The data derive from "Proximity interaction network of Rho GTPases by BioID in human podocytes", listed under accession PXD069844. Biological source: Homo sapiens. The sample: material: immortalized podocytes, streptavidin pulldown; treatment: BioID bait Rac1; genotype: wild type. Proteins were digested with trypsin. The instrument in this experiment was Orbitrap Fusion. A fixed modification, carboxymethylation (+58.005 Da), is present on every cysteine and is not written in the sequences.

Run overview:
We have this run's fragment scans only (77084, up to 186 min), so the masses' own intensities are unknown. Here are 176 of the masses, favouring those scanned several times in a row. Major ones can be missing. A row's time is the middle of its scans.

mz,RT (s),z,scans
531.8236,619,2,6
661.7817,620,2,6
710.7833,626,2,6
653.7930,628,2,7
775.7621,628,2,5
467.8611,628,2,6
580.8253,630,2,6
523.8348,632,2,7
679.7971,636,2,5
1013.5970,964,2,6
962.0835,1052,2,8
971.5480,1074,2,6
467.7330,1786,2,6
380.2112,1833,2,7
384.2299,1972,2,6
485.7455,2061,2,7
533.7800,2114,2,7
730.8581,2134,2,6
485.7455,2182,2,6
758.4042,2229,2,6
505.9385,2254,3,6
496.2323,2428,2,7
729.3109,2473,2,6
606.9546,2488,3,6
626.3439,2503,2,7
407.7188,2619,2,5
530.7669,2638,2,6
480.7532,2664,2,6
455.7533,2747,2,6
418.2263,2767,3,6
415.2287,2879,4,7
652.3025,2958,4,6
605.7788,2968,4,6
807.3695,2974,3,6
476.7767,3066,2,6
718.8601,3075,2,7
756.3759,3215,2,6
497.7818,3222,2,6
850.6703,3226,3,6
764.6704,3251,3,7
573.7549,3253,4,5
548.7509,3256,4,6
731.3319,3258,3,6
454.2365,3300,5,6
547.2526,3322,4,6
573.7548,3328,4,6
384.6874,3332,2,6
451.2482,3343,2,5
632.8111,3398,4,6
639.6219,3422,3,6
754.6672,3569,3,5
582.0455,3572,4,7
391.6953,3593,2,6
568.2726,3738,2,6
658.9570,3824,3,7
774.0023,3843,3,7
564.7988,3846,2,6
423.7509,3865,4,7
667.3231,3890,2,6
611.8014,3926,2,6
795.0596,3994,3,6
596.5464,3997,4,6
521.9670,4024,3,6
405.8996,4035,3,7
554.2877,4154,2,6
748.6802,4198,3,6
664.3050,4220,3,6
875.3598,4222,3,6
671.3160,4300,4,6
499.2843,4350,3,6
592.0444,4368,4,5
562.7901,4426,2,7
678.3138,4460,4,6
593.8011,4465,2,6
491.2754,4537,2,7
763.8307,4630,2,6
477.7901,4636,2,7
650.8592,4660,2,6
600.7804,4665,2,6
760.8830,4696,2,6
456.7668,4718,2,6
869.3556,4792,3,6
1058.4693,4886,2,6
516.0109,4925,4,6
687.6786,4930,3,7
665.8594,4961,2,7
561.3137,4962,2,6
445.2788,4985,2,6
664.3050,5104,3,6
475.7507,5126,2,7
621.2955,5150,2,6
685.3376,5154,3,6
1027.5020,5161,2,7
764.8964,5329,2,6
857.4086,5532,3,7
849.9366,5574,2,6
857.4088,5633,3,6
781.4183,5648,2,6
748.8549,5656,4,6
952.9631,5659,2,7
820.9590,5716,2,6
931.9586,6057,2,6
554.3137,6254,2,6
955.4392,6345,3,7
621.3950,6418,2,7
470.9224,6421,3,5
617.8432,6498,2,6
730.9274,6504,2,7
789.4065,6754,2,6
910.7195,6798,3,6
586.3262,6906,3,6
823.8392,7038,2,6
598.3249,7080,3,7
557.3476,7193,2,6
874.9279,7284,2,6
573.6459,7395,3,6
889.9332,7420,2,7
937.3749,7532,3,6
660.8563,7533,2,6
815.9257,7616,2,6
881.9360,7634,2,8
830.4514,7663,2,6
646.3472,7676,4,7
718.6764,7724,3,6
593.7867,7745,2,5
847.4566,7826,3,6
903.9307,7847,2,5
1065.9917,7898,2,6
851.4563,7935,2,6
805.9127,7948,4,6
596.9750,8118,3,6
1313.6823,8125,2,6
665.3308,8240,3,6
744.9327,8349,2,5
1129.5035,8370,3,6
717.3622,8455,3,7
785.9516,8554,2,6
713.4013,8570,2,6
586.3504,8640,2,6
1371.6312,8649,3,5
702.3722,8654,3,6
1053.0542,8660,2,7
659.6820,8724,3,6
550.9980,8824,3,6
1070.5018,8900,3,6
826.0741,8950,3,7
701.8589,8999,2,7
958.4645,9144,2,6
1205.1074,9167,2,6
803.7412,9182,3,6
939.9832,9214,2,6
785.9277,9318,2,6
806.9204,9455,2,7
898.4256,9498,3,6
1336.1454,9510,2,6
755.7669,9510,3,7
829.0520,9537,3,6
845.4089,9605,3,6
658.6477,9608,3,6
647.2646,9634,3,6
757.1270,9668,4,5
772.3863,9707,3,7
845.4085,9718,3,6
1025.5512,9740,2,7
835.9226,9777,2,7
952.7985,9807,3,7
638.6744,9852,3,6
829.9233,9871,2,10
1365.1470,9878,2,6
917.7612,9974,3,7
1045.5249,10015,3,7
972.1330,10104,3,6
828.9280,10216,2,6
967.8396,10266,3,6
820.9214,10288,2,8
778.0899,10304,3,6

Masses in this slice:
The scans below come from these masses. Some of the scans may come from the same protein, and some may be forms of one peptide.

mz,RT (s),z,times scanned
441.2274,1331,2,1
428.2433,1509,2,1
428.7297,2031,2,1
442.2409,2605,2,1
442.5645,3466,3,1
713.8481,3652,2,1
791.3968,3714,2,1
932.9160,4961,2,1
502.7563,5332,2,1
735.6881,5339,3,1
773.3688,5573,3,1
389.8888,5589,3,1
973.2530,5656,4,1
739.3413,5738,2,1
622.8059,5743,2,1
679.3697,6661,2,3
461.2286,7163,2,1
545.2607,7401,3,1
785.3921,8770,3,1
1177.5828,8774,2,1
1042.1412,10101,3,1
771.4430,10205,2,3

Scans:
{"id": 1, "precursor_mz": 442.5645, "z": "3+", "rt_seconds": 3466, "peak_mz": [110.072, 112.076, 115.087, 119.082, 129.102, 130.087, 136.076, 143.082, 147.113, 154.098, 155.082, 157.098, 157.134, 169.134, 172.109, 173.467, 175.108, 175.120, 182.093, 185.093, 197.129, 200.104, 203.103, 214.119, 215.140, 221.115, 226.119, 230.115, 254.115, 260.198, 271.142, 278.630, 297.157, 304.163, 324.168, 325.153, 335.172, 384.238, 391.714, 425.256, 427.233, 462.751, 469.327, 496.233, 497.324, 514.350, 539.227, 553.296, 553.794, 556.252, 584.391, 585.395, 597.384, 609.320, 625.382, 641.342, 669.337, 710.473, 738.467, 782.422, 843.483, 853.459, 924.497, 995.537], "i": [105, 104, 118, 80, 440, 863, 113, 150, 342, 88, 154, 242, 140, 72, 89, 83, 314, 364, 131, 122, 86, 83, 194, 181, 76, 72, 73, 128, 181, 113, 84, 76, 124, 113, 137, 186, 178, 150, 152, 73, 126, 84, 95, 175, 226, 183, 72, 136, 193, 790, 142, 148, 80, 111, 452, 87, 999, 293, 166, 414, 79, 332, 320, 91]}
Matches: {"TTQAAAIIDHER": "firm, 99%"}
Source protein: Serine/threonine-protein kinase MRCK alpha (CDC42BPA, Q5VT25)
Labelled peaks: 669.337 y5 | 556.252 y4 | 782.422 y6 | 175.120 y1 | 853.459 y7 | 924.497 y8 | 175.108 a2 | 203.103 b2 | 214.119 int. AAA | 335.172 y5++ | 391.714 y6++ | 143.082 int. AA | 553.296 y10-H2O++ | 230.115 int. TQ | 427.233 y7++ | 185.093 b2-H2O | 115.087 int. AA-CO | 304.163 y2 | 110.072 immonium H | 995.537 y9 | 172.109 int. QA-CO | 271.142 int. QAA | 462.751 y8++ | 200.104 int. QA | 278.630 y4++ | 221.115 y3++ | 539.227 y4-NH3

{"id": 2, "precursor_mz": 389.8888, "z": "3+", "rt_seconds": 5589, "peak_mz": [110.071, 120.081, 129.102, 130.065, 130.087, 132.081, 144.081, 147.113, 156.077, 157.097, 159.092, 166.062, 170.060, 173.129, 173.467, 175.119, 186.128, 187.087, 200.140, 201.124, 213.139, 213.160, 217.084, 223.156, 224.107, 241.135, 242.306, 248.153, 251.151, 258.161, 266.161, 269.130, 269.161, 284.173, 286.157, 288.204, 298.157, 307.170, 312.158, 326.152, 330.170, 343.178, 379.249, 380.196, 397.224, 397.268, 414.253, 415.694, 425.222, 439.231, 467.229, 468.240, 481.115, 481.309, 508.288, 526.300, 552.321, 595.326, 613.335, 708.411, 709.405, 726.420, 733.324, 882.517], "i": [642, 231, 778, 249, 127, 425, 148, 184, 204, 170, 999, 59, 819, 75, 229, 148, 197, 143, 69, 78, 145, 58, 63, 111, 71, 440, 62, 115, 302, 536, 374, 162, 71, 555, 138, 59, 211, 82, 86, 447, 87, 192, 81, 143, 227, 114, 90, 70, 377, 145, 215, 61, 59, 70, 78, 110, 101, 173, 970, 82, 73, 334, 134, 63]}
Matches: {"WVGVLSELHK": "firm, 99%"}
Source protein: Serine/threonine-protein kinase MRCK alpha (CDC42BPA, Q5VT25)
Labelled peaks: 159.092 immonium W | 613.335 y5 | 129.102 y1-H2O | 110.071 immonium H | 284.173 y2 | 258.161 a2 | 266.161 y2-H2O | 726.420 y6 | 467.229 int. SELH | 343.178 b3 | 147.113 y1 | 595.326 y5-H2O | 380.196 int. ELH | 286.157 b2 | 130.087 y1-NH3 | 526.300 y4 | 330.170 int. LSE | 312.158 int. LSE-H2O | 708.411 y6-H2O | 307.170 y5++ | 379.249 y3-H2O | 508.288 y4-H2O | 882.517 y8

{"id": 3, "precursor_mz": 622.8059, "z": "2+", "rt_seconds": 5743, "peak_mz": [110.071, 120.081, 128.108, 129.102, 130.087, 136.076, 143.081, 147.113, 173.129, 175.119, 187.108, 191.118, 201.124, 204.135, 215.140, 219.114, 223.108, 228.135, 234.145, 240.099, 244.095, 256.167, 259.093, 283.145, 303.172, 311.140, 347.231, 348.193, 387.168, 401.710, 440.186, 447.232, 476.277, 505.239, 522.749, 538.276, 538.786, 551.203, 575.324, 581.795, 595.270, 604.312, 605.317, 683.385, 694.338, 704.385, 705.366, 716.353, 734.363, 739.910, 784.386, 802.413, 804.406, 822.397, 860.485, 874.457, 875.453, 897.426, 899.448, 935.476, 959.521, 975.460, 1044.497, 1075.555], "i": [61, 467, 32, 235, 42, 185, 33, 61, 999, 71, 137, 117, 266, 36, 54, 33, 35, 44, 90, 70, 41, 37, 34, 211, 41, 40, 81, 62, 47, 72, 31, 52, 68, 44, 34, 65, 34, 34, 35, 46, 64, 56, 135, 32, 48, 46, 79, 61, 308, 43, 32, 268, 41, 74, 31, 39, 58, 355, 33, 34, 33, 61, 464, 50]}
Matches: {"SIFYEEELSK": "firm, 99%"}
Source protein: Serine/threonine-protein kinase MRCK alpha (CDC42BPA, Q5VT25)
Labelled peaks: 173.129 a2 | 120.081 immonium F | 1044.497 y8 | 897.426 y7 | 734.363 y6 | 201.124 b2 | 129.102 y1-H2O | 283.145 int. FY-CO | 136.076 immonium Y | 605.317 y5 | 234.145 y2 | 347.231 y3 | 476.277 y4 | 348.193 b3 | 147.113 y1 | 716.353 y6-H2O | 130.087 y1-NH3 | 311.140 int. FY | 259.093 int. EE | 522.749 y8++ | 551.203 int. YEEE | 440.186 int. FYE

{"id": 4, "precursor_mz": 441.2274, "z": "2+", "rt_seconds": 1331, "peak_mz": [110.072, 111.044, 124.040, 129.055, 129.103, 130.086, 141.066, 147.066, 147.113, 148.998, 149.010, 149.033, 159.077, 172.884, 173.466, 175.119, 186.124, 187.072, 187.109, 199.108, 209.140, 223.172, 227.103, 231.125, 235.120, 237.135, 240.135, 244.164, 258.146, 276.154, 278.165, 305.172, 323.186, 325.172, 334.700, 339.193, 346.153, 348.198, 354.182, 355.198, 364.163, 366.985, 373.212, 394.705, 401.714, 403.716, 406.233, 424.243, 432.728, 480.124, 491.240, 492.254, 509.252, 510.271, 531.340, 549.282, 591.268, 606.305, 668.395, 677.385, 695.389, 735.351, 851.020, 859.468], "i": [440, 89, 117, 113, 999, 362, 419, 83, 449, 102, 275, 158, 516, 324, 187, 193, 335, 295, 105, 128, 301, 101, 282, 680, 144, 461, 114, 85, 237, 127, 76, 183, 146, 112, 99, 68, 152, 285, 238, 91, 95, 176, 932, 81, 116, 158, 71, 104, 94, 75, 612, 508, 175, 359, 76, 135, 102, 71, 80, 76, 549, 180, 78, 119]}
Matches: {"GEGKHPEK": "firm, 98%"}
Source protein: AP2-associated protein kinase 1 (AAK1, Q2M2I8)
Labelled peaks: 129.103 y1-H2O | 373.212 y3 | 491.240 b5-H2O | 695.389 y6 | 159.077 a2 | 147.113 y1 | 110.072 immonium H | 130.086 y1-NH3 | 510.271 y4 | 186.124 int. GK | 187.072 b2 | 348.198 y6++ | 227.103 int. PE | 354.182 b4-H2O | 258.146 y2-H2O | 735.351 b7 | 509.252 b5 | 403.716 y7-H2O++ | 346.153 int. HPE-H2O | 323.186 int. GKH | 235.120 int. HP | 199.108 int. PE-CO | 276.154 y2 | 364.163 int. HPE | 355.198 y3-H2O | 677.385 y6-H2O | 606.305 b6 | 339.193 y6-H2O++

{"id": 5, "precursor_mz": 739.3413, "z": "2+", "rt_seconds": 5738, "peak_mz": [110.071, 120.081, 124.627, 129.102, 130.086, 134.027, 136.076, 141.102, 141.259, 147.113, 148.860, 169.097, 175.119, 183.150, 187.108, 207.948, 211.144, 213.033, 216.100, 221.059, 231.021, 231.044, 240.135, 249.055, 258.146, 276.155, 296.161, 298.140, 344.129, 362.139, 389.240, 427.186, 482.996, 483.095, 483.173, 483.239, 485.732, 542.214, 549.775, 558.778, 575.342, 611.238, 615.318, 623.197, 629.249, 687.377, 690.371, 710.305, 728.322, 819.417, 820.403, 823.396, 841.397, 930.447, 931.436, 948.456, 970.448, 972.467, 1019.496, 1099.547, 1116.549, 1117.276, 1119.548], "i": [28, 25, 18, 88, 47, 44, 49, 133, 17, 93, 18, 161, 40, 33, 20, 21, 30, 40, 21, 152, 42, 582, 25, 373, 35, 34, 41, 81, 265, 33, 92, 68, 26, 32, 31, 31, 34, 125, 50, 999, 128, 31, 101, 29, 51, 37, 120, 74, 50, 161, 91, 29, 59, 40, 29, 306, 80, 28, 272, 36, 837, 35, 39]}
Matches: {"CSLPAEEDSVLEK": "firm, 99%"}
Source protein: Microtubule-associated protein 4 (MAP4, P27816)
Labelled peaks: 558.778 y10++ | 1116.549 y10 | 231.044 b2-H2O | 249.055 b2 | 948.456 y8 | 1019.496 y9 | 344.129 b3-H2O | 169.097 int. PA | 819.417 y7 | 221.059 a2 | 141.102 int. PA-CO | 575.342 y5 | 542.214 int. PAEED | 690.371 y6 | 615.318 y11++ | 147.113 y1 | 389.240 y3 | 129.102 y1-H2O | 298.140 int. PAE | 427.186 int. PAEE | 549.775 y10-H2O++ | 130.086 y1-NH3 | 134.027 a1 | 930.447 y8-H2O | 258.146 y2-H2O | 276.155 y2 | 362.139 b3 | 183.150 int. LP-CO | 211.144 int. LP | 931.436 y8-NH3 | 187.108 int. SV

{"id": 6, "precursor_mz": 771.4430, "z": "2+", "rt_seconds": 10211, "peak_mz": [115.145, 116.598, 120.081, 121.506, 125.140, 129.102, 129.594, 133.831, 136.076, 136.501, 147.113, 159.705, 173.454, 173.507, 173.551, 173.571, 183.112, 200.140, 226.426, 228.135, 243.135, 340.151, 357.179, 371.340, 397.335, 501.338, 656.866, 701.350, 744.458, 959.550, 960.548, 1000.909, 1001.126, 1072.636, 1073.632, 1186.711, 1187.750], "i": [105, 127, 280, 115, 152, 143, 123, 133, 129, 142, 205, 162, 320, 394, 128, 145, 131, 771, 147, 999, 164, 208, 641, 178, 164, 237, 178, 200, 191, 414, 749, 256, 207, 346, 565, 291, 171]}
Matches: {"NLELLSEIEQLIK": "firm, 99%"}
Source protein: Serine/threonine-protein kinase MRCK alpha (CDC42BPA, Q5VT25)
Labelled peaks: 228.135 b2 | 200.140 a2 | 357.179 b3 | 959.550 y8 | 1072.636 y9 | 501.338 y4 | 340.151 b3-NH3 | 147.113 y1 | 129.102 y1-H2O

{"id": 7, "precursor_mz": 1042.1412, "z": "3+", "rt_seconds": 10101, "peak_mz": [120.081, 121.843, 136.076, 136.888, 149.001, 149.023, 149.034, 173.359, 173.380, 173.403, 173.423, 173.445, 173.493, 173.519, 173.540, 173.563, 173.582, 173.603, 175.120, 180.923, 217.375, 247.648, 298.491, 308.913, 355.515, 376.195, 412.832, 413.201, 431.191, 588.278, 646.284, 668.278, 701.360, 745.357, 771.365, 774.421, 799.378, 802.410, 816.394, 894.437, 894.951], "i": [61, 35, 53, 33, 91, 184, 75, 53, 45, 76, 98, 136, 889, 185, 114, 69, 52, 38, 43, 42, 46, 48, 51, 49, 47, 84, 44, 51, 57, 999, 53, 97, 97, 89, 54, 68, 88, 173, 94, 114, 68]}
Matches: {"LCYFTLPFGESQVAICDGNFTIPDNSR selected as M+1": "tentative, 60%"}
Source protein: AP2-associated protein kinase 1 (AAK1, Q2M2I8), if the peptide is right
Labelled peaks: 588.278 y5 | 802.410 y7 | 668.278 b5-H2O | 701.360 y6 | 799.378 b6 | 376.195 y3 | 120.081 immonium F | 431.191 int. PFGE | 136.076 immonium Y | 646.284 int. PFGESQ | 175.120 y1

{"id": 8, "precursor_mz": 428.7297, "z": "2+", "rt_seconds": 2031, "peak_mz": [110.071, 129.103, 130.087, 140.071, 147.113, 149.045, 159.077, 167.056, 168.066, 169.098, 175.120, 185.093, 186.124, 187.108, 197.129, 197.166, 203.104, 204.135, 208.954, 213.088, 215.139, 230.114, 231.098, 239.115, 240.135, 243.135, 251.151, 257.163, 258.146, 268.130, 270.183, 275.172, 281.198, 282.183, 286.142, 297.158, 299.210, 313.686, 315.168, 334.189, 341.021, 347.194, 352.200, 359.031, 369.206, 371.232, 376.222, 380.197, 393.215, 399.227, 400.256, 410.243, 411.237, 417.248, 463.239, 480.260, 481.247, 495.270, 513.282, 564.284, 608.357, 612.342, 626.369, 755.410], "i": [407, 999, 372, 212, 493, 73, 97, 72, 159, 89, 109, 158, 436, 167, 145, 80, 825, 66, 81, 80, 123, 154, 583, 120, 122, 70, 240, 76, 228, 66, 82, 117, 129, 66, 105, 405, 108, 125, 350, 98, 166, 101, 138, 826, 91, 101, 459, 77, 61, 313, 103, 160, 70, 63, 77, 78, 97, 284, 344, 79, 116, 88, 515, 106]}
Matches: {"TELHTQK": "firm, 99%"}
Source protein: Serine/threonine-protein kinase MRCK alpha (CDC42BPA, Q5VT25)
Labelled peaks: 129.103 y1-H2O | 203.104 a2 | 231.098 b2 | 626.369 y5 | 147.113 y1 | 376.222 y3 | 110.071 immonium H | 130.087 y1-NH3 | 513.282 y4 | 495.270 y4-H2O | 251.151 int. LH | 258.146 y2-NH3 | 230.114 int. TQ | 352.200 int. LHT | 313.686 y5++ | 215.139 int. EL-CO | 239.115 int. HT | 275.172 y2 | 608.357 y5-H2O | 755.410 y6 | 334.189 int. LHT-H2O | 481.247 b4 | 369.206 y6-H2O++ | 213.088 b2-H2O | 564.284 b5-H2O | 480.260 int. LHTQ | 463.239 b4-H2O | 380.197 int. ELH | 257.163 y2-H2O | 243.135 int. EL

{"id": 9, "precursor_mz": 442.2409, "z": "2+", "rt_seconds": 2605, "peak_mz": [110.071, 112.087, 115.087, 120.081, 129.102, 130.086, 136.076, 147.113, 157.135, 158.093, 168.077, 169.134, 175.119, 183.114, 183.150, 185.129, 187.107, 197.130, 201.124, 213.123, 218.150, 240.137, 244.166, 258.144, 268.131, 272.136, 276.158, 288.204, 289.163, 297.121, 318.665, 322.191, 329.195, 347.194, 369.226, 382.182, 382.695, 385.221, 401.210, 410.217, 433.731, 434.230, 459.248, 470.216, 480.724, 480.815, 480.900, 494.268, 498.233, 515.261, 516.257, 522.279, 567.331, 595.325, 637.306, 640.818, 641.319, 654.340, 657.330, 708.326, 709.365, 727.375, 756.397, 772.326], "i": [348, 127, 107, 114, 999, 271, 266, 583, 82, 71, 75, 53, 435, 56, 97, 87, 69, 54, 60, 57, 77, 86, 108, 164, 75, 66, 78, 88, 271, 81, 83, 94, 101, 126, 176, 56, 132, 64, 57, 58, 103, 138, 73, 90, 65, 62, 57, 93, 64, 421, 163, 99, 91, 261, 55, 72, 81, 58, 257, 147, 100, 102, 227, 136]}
Matches: {"[Formyl]-AIRPENR": "fair, 80%"}
Source protein: Emerin (EMD, P50402), if the peptide is right
Labelled peaks: 175.119 y1 | 515.261 y4 | 289.163 y2 | 595.325 b5 | 369.226 b3 | 112.087 immonium R-NH3 | 433.731 precursor-NH3++ | 709.365 b6 | 567.331 a5 | 185.129 a2 | 158.093 y1-NH3 | 272.136 y2-NH3 | 498.233 y4-NH3 | 654.340 y5-NH3 | 213.123 b2

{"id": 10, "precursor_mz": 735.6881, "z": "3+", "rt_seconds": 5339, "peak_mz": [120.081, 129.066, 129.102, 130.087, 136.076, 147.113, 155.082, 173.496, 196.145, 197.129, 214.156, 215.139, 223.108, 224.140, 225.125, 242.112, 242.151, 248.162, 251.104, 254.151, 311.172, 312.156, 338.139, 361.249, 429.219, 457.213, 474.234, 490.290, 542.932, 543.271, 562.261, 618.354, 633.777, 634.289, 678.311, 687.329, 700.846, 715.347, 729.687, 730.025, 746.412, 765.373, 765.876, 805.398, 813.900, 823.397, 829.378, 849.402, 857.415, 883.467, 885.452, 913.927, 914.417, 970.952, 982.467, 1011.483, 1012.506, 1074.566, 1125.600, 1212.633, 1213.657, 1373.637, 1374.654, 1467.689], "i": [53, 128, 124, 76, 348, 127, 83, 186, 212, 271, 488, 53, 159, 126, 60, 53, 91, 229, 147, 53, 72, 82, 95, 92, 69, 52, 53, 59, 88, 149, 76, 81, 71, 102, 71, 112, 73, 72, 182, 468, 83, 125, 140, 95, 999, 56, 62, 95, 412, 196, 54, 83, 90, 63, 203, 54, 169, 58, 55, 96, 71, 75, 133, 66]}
Matches: {"QISYSPGVCSIEHQQEITK": "firm, 99%"}
Source protein: Serine/threonine-protein kinase MRCK alpha (CDC42BPA, Q5VT25)
Labelled peaks: 813.900 y14++ | 214.156 a2 | 730.025 precursor-NH3+++ | 857.415 y15++ | 136.076 immonium Y | 197.129 int. IT-H2O | 248.162 y2 | 982.467 y17++ | 883.467 y7 | 729.687 precursor-H2O+++ | 1012.506 y8 | 223.108 int. SY-CO | 251.104 int. SY | 765.876 y13++ isotope | 147.113 y1 | 224.140 b2-H2O | 765.373 y13++ | 129.102 y1-H2O | 687.329 y11++ | 1212.633 y10 | 805.398 y14-NH3++ | 849.402 b15-H2O++ | 338.139 int. SYS | 361.249 y3 | 242.151 b2 | 914.417 b16-NH3++ | 746.412 y6 | 913.927 b16-H2O++ | 155.082 int. PG | 312.156 b3-NH3 | 618.354 y5 | 130.087 y1-NH3 | 562.261 b5-NH3 | 1373.637 y11 | 311.172 b3-H2O | 715.347 b7-H2O | 678.311 y11-H2O++ | 970.952 b17-NH3++ | 225.125 b2-NH3 | 490.290 y4 | 1125.600 y9 | 474.234 b4-H2O | 215.139 int. IT | 254.151 int. PGV

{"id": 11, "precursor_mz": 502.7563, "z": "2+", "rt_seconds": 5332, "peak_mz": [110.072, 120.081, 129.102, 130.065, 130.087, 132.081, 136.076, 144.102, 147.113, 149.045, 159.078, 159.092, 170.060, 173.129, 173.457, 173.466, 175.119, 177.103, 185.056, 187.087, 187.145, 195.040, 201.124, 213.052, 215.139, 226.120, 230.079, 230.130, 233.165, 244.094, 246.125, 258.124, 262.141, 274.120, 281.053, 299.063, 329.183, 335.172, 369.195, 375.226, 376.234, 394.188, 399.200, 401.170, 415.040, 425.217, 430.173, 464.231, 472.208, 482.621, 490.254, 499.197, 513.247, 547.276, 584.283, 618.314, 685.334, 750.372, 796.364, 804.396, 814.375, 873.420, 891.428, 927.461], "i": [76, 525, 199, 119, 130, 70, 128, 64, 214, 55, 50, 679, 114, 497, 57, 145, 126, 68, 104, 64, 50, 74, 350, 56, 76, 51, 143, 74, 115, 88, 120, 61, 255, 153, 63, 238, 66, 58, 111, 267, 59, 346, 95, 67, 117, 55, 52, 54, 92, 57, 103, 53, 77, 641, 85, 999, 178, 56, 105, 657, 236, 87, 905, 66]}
Matches: {"ISWAGDLDK": "firm, 99%"}
Source protein: Myelin protein zero-like protein 1 (MPZL1, O95297)
Labelled peaks: 618.314 y6 | 891.428 y8 | 159.092 immonium W | 804.396 y7 | 547.276 y5 | 173.129 a2 | 201.124 b2 | 394.188 y7-NH3++ | 375.226 y3 | 262.141 y2 | 147.113 y1 | 129.102 y1-H2O | 274.120 int. SW | 130.087 y1-NH3 | 246.125 int. SW-CO | 369.195 b3-H2O | 490.254 y4 | 244.094 int. AGD | 873.420 y8-H2O | 230.130 int. WA-CO | 401.170 int. GDLD | 258.124 int. WA | 430.173 int. WAGD

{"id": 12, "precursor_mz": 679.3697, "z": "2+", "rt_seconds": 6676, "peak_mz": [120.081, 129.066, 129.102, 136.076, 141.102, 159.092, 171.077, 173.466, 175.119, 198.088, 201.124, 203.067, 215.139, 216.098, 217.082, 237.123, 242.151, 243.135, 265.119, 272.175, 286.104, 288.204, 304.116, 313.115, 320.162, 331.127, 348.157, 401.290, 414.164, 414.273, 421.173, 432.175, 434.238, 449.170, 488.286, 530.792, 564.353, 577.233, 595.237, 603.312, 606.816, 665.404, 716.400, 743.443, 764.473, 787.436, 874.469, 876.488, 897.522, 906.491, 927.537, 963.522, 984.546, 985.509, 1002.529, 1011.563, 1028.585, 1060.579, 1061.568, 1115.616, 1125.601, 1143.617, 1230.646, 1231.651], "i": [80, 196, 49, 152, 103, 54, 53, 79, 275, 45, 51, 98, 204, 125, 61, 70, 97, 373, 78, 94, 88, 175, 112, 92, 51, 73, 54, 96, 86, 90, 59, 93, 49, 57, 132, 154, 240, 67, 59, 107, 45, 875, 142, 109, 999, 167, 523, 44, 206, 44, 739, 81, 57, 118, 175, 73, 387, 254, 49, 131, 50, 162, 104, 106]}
Matches: {"LELQSALDAEIR": "firm, 99%"}
Source protein: Serine/threonine-protein kinase MRCK alpha (CDC42BPA, Q5VT25)
Labelled peaks: 874.469 y8 | 243.135 b2 | 175.119 y1 | 215.139 a2 | 288.204 y2 | 1002.529 y9 | 787.436 y7 | 716.400 y6 | 488.286 y4 | 1115.616 y10 | 985.509 y9-NH3 | 603.312 y5
Probable second peptide in the scan: GASDTYVTYLIR (2+, m/z 679.85): 129.066 b2 | 216.098 b3 | 331.127 b4 | 401.290 y3 | 432.175 b5 | 564.353 y4 | 595.237 b6 | 665.404 y5 | 764.473 y6 | 927.537 y7 | 1028.585 y8 | 1143.617 y9 | 1230.646 y10

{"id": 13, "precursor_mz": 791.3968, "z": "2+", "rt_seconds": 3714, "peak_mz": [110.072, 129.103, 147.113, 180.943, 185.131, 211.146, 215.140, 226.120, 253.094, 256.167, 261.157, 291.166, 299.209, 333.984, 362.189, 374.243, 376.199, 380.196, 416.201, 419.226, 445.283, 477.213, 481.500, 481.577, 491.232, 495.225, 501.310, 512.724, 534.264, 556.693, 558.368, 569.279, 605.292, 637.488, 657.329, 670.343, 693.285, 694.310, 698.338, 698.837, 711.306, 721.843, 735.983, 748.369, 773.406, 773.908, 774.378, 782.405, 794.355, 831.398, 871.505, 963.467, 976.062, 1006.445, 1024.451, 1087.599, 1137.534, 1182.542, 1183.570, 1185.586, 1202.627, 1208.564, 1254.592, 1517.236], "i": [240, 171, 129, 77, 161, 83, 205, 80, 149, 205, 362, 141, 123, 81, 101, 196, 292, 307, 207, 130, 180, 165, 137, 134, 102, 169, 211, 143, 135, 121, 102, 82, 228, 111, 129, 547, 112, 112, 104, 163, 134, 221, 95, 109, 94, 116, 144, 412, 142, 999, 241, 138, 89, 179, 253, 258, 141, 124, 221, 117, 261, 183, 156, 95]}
Matches: {"ELHDSEGQQLALNK": "firm, 99%"}
Source protein: Serine/threonine-protein kinase MRCK alpha (CDC42BPA, Q5VT25)
Labelled peaks: 670.343 y12++ | 782.405 precursor-H2O++ | 261.157 y2 | 380.196 b3 | 1202.627 y11 | 1087.599 y10 | 1024.451 b9 | 871.505 y8 | 110.072 immonium H | 215.140 a2 | 374.243 y3 | 1208.564 b11 | 445.283 y4 | 1006.445 b9-H2O | 129.103 y1-H2O | 495.225 b4 | 477.213 b4-H2O | 512.724 b9++ | 1137.534 b10 | 711.306 b6 | 147.113 y1 | 1185.586 y11-NH3 | 693.285 b6-H2O | 558.368 y5 | 362.189 b3-H2O | 569.279 b10++

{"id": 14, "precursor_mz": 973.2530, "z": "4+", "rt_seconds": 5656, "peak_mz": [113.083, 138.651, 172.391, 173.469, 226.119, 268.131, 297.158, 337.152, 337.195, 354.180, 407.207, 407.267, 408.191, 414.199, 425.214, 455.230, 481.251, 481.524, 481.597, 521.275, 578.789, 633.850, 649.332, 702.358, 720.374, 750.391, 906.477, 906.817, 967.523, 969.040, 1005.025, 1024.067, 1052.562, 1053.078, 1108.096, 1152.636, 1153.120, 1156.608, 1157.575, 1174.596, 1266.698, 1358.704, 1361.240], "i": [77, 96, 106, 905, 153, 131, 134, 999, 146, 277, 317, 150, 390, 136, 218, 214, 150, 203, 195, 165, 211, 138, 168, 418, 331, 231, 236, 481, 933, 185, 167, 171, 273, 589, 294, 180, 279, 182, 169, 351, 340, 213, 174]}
Matches: {"QPQAPPTPQQTPSTQAQGLPAQAQATPQHQQQLFLK": "good, 90%"}
Source protein: AP2-associated protein kinase 1 (AAK1, Q2M2I8)
Labelled peaks: 337.152 b3-NH3 | 967.523 y17++ | 702.358 b7-H2O | 408.191 b4-NH3 | 1174.596 b11 | 1266.698 y10 | 720.374 b7 | 407.207 b4-H2O | 1108.096 y20-NH3++ | 354.180 b3 | 1052.562 y19++ | 425.214 b4 | 1358.704 y25++ | 1152.636 y9-NH3 | 1024.067 y18++ | 1157.575 b11-NH3 | 649.332 int. PPTPQQ | 521.275 int. PPTPQ | 226.119 b2 | 407.267 y3 | 633.850 y10++ | 414.199 int. QTPS | 297.158 int. PQA

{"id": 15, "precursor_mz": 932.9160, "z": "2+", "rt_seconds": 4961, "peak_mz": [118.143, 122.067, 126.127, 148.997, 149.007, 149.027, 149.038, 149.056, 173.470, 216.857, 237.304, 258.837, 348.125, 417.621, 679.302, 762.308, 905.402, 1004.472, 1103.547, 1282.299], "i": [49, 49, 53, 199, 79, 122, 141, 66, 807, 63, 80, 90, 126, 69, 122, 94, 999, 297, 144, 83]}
Matches: {"M[Oxidation]AEGDELVVPETSDNSR": "good, 90%"}
Source protein: Serine/threonine-protein kinase MRCK alpha (CDC42BPA, Q5VT25)
Labelled peaks: 905.402 y8 | 1004.472 y9 | 1103.547 y10 | 348.125 b3 | 679.302 y6 | 762.308 b7

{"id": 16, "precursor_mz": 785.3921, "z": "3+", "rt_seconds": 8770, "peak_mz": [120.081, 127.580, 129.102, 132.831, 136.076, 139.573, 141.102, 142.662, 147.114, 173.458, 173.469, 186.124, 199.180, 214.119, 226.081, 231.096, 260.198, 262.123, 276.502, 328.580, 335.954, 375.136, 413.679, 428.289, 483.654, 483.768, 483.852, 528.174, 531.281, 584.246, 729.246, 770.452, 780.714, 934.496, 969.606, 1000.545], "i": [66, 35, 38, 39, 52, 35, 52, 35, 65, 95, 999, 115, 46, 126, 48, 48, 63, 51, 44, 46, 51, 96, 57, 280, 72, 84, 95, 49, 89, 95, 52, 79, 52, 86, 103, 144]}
Matches: {"NVCLPPEMEVALTEDQVPALK": "good, 90%"}
Source protein: Microtubule-associated protein 4 (MAP4, P27816)
Labelled peaks: 428.289 y4 | 1000.545 y9 | 214.119 b2 | 186.124 a2 | 375.136 b3 | 584.246 int. PPEME | 770.452 y7 | 147.114 y1 | 260.198 y2 | 129.102 y1-H2O

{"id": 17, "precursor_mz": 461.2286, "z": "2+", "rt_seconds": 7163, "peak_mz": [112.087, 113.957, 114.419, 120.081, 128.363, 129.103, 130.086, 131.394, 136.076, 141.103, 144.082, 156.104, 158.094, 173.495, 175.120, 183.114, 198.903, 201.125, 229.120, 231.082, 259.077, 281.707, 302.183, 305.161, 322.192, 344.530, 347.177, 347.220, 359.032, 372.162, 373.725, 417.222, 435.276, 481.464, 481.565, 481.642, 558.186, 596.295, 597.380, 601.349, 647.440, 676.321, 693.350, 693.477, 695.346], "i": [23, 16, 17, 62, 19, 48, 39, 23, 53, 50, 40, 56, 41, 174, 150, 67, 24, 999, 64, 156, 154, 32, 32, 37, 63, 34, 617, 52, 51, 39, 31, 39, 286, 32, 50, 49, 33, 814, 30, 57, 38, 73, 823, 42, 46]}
Matches: {"DIPCIFR": "firm, 99%"}
Source protein: Serine/threonine-protein kinase MRCK alpha (CDC42BPA, Q5VT25) (or a close relative)
Labelled peaks: 201.125 a2 | 693.350 y5 | 596.295 y4 | 347.177 y5++ | 435.276 y3 | 231.082 int. PC-CO | 259.077 int. PC | 175.120 y1 | 676.321 y5-NH3 | 229.120 b2 | 322.192 y2 | 120.081 immonium F | 158.094 y1-NH3 | 372.162 int. IPC | 305.161 y2-NH3 | 112.087 immonium R-NH3

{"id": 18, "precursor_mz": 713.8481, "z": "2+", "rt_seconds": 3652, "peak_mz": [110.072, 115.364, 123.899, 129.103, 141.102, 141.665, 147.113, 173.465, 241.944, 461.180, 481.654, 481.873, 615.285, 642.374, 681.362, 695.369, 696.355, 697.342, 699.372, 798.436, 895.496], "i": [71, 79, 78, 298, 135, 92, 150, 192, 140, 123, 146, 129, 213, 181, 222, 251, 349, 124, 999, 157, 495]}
Matches: {"APTTCPVPPEQTK": "good, 90%"}
Source protein: Serine/threonine-protein kinase MRCK alpha (CDC42BPA, Q5VT25)
Labelled peaks: 699.372 y6 | 895.496 y8 | 129.103 y1-H2O | 681.362 y6-H2O | 798.436 y7 | 147.113 y1 | 141.102 a2

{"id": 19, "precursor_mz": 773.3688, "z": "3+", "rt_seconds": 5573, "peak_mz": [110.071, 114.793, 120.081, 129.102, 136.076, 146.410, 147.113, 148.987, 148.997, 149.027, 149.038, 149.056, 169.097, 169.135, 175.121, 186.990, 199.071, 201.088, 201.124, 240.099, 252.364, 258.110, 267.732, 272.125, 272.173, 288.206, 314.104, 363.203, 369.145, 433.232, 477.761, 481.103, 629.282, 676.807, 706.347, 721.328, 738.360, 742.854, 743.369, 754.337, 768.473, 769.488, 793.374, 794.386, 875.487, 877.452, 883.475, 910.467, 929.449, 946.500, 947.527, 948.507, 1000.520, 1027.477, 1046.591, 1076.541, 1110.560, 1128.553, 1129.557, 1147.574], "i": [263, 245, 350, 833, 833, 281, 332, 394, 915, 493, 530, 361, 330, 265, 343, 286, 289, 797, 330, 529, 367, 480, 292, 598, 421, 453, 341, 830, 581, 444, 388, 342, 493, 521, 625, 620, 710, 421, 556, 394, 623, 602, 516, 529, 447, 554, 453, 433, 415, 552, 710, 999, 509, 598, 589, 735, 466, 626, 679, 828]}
Matches: {"RLSPPSSSAASSYSFSDLN[Deamidated]STR": "good, 90%"}
Source protein: Emerin (EMD, P50402)
Labelled peaks: 136.076 immonium Y | 363.203 y3 | 706.347 y6 | 272.125 int. PSS | 1027.477 y9 | 793.374 y7 | 1110.560 b12-H2O | 883.475 b9 | 433.232 b9-H2O++ | 477.761 b10++ | 120.081 immonium F | 175.121 y1

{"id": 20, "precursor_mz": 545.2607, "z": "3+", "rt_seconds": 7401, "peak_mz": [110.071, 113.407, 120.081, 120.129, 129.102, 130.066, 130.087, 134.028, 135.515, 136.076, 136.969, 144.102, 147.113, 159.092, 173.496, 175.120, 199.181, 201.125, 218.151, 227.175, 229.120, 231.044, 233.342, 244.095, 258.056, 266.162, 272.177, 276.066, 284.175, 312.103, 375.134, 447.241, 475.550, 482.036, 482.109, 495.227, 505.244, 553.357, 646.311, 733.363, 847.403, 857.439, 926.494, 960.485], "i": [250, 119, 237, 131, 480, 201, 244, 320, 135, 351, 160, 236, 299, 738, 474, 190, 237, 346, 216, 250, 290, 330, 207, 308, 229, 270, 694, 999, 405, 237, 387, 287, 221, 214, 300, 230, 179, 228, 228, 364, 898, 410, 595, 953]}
Matches: {"CNVWILDGDLYHK": "firm, 99%"}
Source protein: Cytoplasmic dynein 1 light intermediate chain 2 (DYNC1LI2, O43237) (or a close relative)
Labelled peaks: 276.066 b2 | 960.485 y8 | 847.403 y7 | 159.092 immonium W | 129.102 y1-H2O | 284.175 y2 | 375.134 b3 | 136.076 immonium Y | 201.125 int. LD-CO | 134.028 a1 | 147.113 y1 | 229.120 int. LD | 447.241 y3 | 266.162 y2-H2O | 110.071 immonium H | 227.175 int. IL | 130.087 y1-NH3 | 199.181 int. IL-CO | 258.056 b2-H2O

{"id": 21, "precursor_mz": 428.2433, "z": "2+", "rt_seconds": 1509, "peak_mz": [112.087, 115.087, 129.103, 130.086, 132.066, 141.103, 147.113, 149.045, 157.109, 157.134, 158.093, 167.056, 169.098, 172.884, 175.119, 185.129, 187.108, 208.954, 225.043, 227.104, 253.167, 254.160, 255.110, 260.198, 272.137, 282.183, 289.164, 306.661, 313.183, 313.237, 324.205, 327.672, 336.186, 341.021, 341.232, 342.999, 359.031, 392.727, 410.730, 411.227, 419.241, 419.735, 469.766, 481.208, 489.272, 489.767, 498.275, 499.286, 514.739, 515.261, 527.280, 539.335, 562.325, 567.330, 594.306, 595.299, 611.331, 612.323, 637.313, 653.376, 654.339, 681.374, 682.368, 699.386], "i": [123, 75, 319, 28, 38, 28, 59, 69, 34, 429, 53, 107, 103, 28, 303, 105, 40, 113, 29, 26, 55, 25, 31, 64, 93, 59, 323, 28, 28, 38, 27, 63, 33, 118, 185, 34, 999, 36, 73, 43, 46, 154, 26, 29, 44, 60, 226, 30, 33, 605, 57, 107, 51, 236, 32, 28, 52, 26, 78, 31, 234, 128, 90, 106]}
Matches: {"AIRPENR": "firm, 98%"}
Source protein: Emerin (EMD, P50402)
Labelled peaks: 515.261 y4 | 157.134 a2 | 289.164 y2 | 175.119 y1 | 567.330 b5 | 654.339 y5-NH3 | 341.232 b3 | 419.735 precursor-NH3++ | 681.374 b6 | 112.087 immonium R-NH3 | 539.335 a5 | 185.129 b2 | 272.137 y2-NH3 | 327.672 y5-NH3++ | 158.093 y1-NH3 | 419.241 precursor-H2O++ | 313.237 a3 | 392.727 y6++ | 157.109 y1-H2O | 336.186 y5++ | 653.376 a6 | 324.205 b3-NH3 | 227.104 int. PE

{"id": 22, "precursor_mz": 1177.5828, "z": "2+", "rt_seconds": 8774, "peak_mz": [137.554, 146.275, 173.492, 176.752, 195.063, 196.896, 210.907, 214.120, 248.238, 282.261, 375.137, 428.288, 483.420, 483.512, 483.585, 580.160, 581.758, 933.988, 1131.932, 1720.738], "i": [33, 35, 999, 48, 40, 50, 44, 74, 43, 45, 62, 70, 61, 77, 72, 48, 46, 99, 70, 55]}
Same neutral mass as scan 16, in a different charge state and at about the same time. The peaks in common include scan 16's b2, b3 and y4.
Matches: {"NVCLPPEMEVALTEDQVPALK": "tentative, 60%"}
Source protein: Microtubule-associated protein 4 (MAP4, P27816), if the peptide is right
Labelled peaks: 933.988 y17++ | 214.120 b2 | 428.288 y4 | 375.137 b3

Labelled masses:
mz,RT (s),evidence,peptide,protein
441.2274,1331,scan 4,GEGKHPEK,AAK1
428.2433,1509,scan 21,AIRPENR,EMD
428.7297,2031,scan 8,TELHTQK,CDC42BPA
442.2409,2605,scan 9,[Formyl]-AIRPENR (uncertain),"EMD, if the peptide is right"
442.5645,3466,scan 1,TTQAAAIIDHER,CDC42BPA
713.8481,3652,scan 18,APTTCPVPPEQTK,CDC42BPA
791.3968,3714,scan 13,ELHDSEGQQLALNK,CDC42BPA
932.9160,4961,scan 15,M[Oxidation]AEGDELVVPETSDNSR,CDC42BPA
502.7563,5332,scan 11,ISWAGDLDK,MPZL1
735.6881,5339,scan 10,QISYSPGVCSIEHQQEITK,CDC42BPA
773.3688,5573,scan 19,RLSPPSSSAASSYSFSDLN[Deamidated]STR,EMD
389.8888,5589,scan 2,WVGVLSELHK,CDC42BPA
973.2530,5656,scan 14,QPQAPPTPQQTPSTQAQGLPAQAQATPQHQQQLFLK,AAK1
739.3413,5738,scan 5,CSLPAEEDSVLEK,MAP4
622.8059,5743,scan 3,SIFYEEELSK,CDC42BPA
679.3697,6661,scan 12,LELQSALDAEIR,CDC42BPA
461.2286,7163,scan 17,DIPCIFR,CDC42BPA (or a close relative)
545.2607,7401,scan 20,CNVWILDGDLYHK,DYNC1LI2 (or a close relative)
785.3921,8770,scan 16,NVCLPPEMEVALTEDQVPALK,MAP4
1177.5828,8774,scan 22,NVCLPPEMEVALTEDQVPALK (uncertain),"MAP4, if the peptide is right"
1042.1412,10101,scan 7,LCYFTLPFGESQVAICDGNFTIPDNSR selected as M+1 (uncertain),"AAK1, if the peptide is right"
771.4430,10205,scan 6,NLELLSEIEQLIK,CDC42BPA

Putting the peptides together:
- Scans 1, 2, 3, 6, 8, 10, 12, 13, 15, 17 and 18: 11 peptides of Serine/threonine-protein kinase MRCK alpha (CDC42BPA, Q5VT25). These scans cover residues 587-593, 670-688, 697-706, 721-734, 880-891, 921-933, 1058-1070, 1158-1164, 1192-1201, 1229-1240 and 1515-1531 of its 1732 residues. 1 of the peptides could also come from a close relative.
- Scans 4 and 14: 2 peptides of AP2-associated protein kinase 1 (AAK1, Q2M2I8). These scans cover residues 435-470 and 720-727 of its 961 residues. Scan 7 may belong here too.
- Scans 5 and 16: 2 peptides of Microtubule-associated protein 4 (MAP4, P27816). These scans cover residues 533-553 and 635-647 of its 1152 residues. Scan 22 may belong here too.
- Scans 19 and 21: 2 peptides of Emerin (EMD, P50402). These scans cover residues 47-68 and 205-211 of its 254 residues. Scan 9 may belong here too.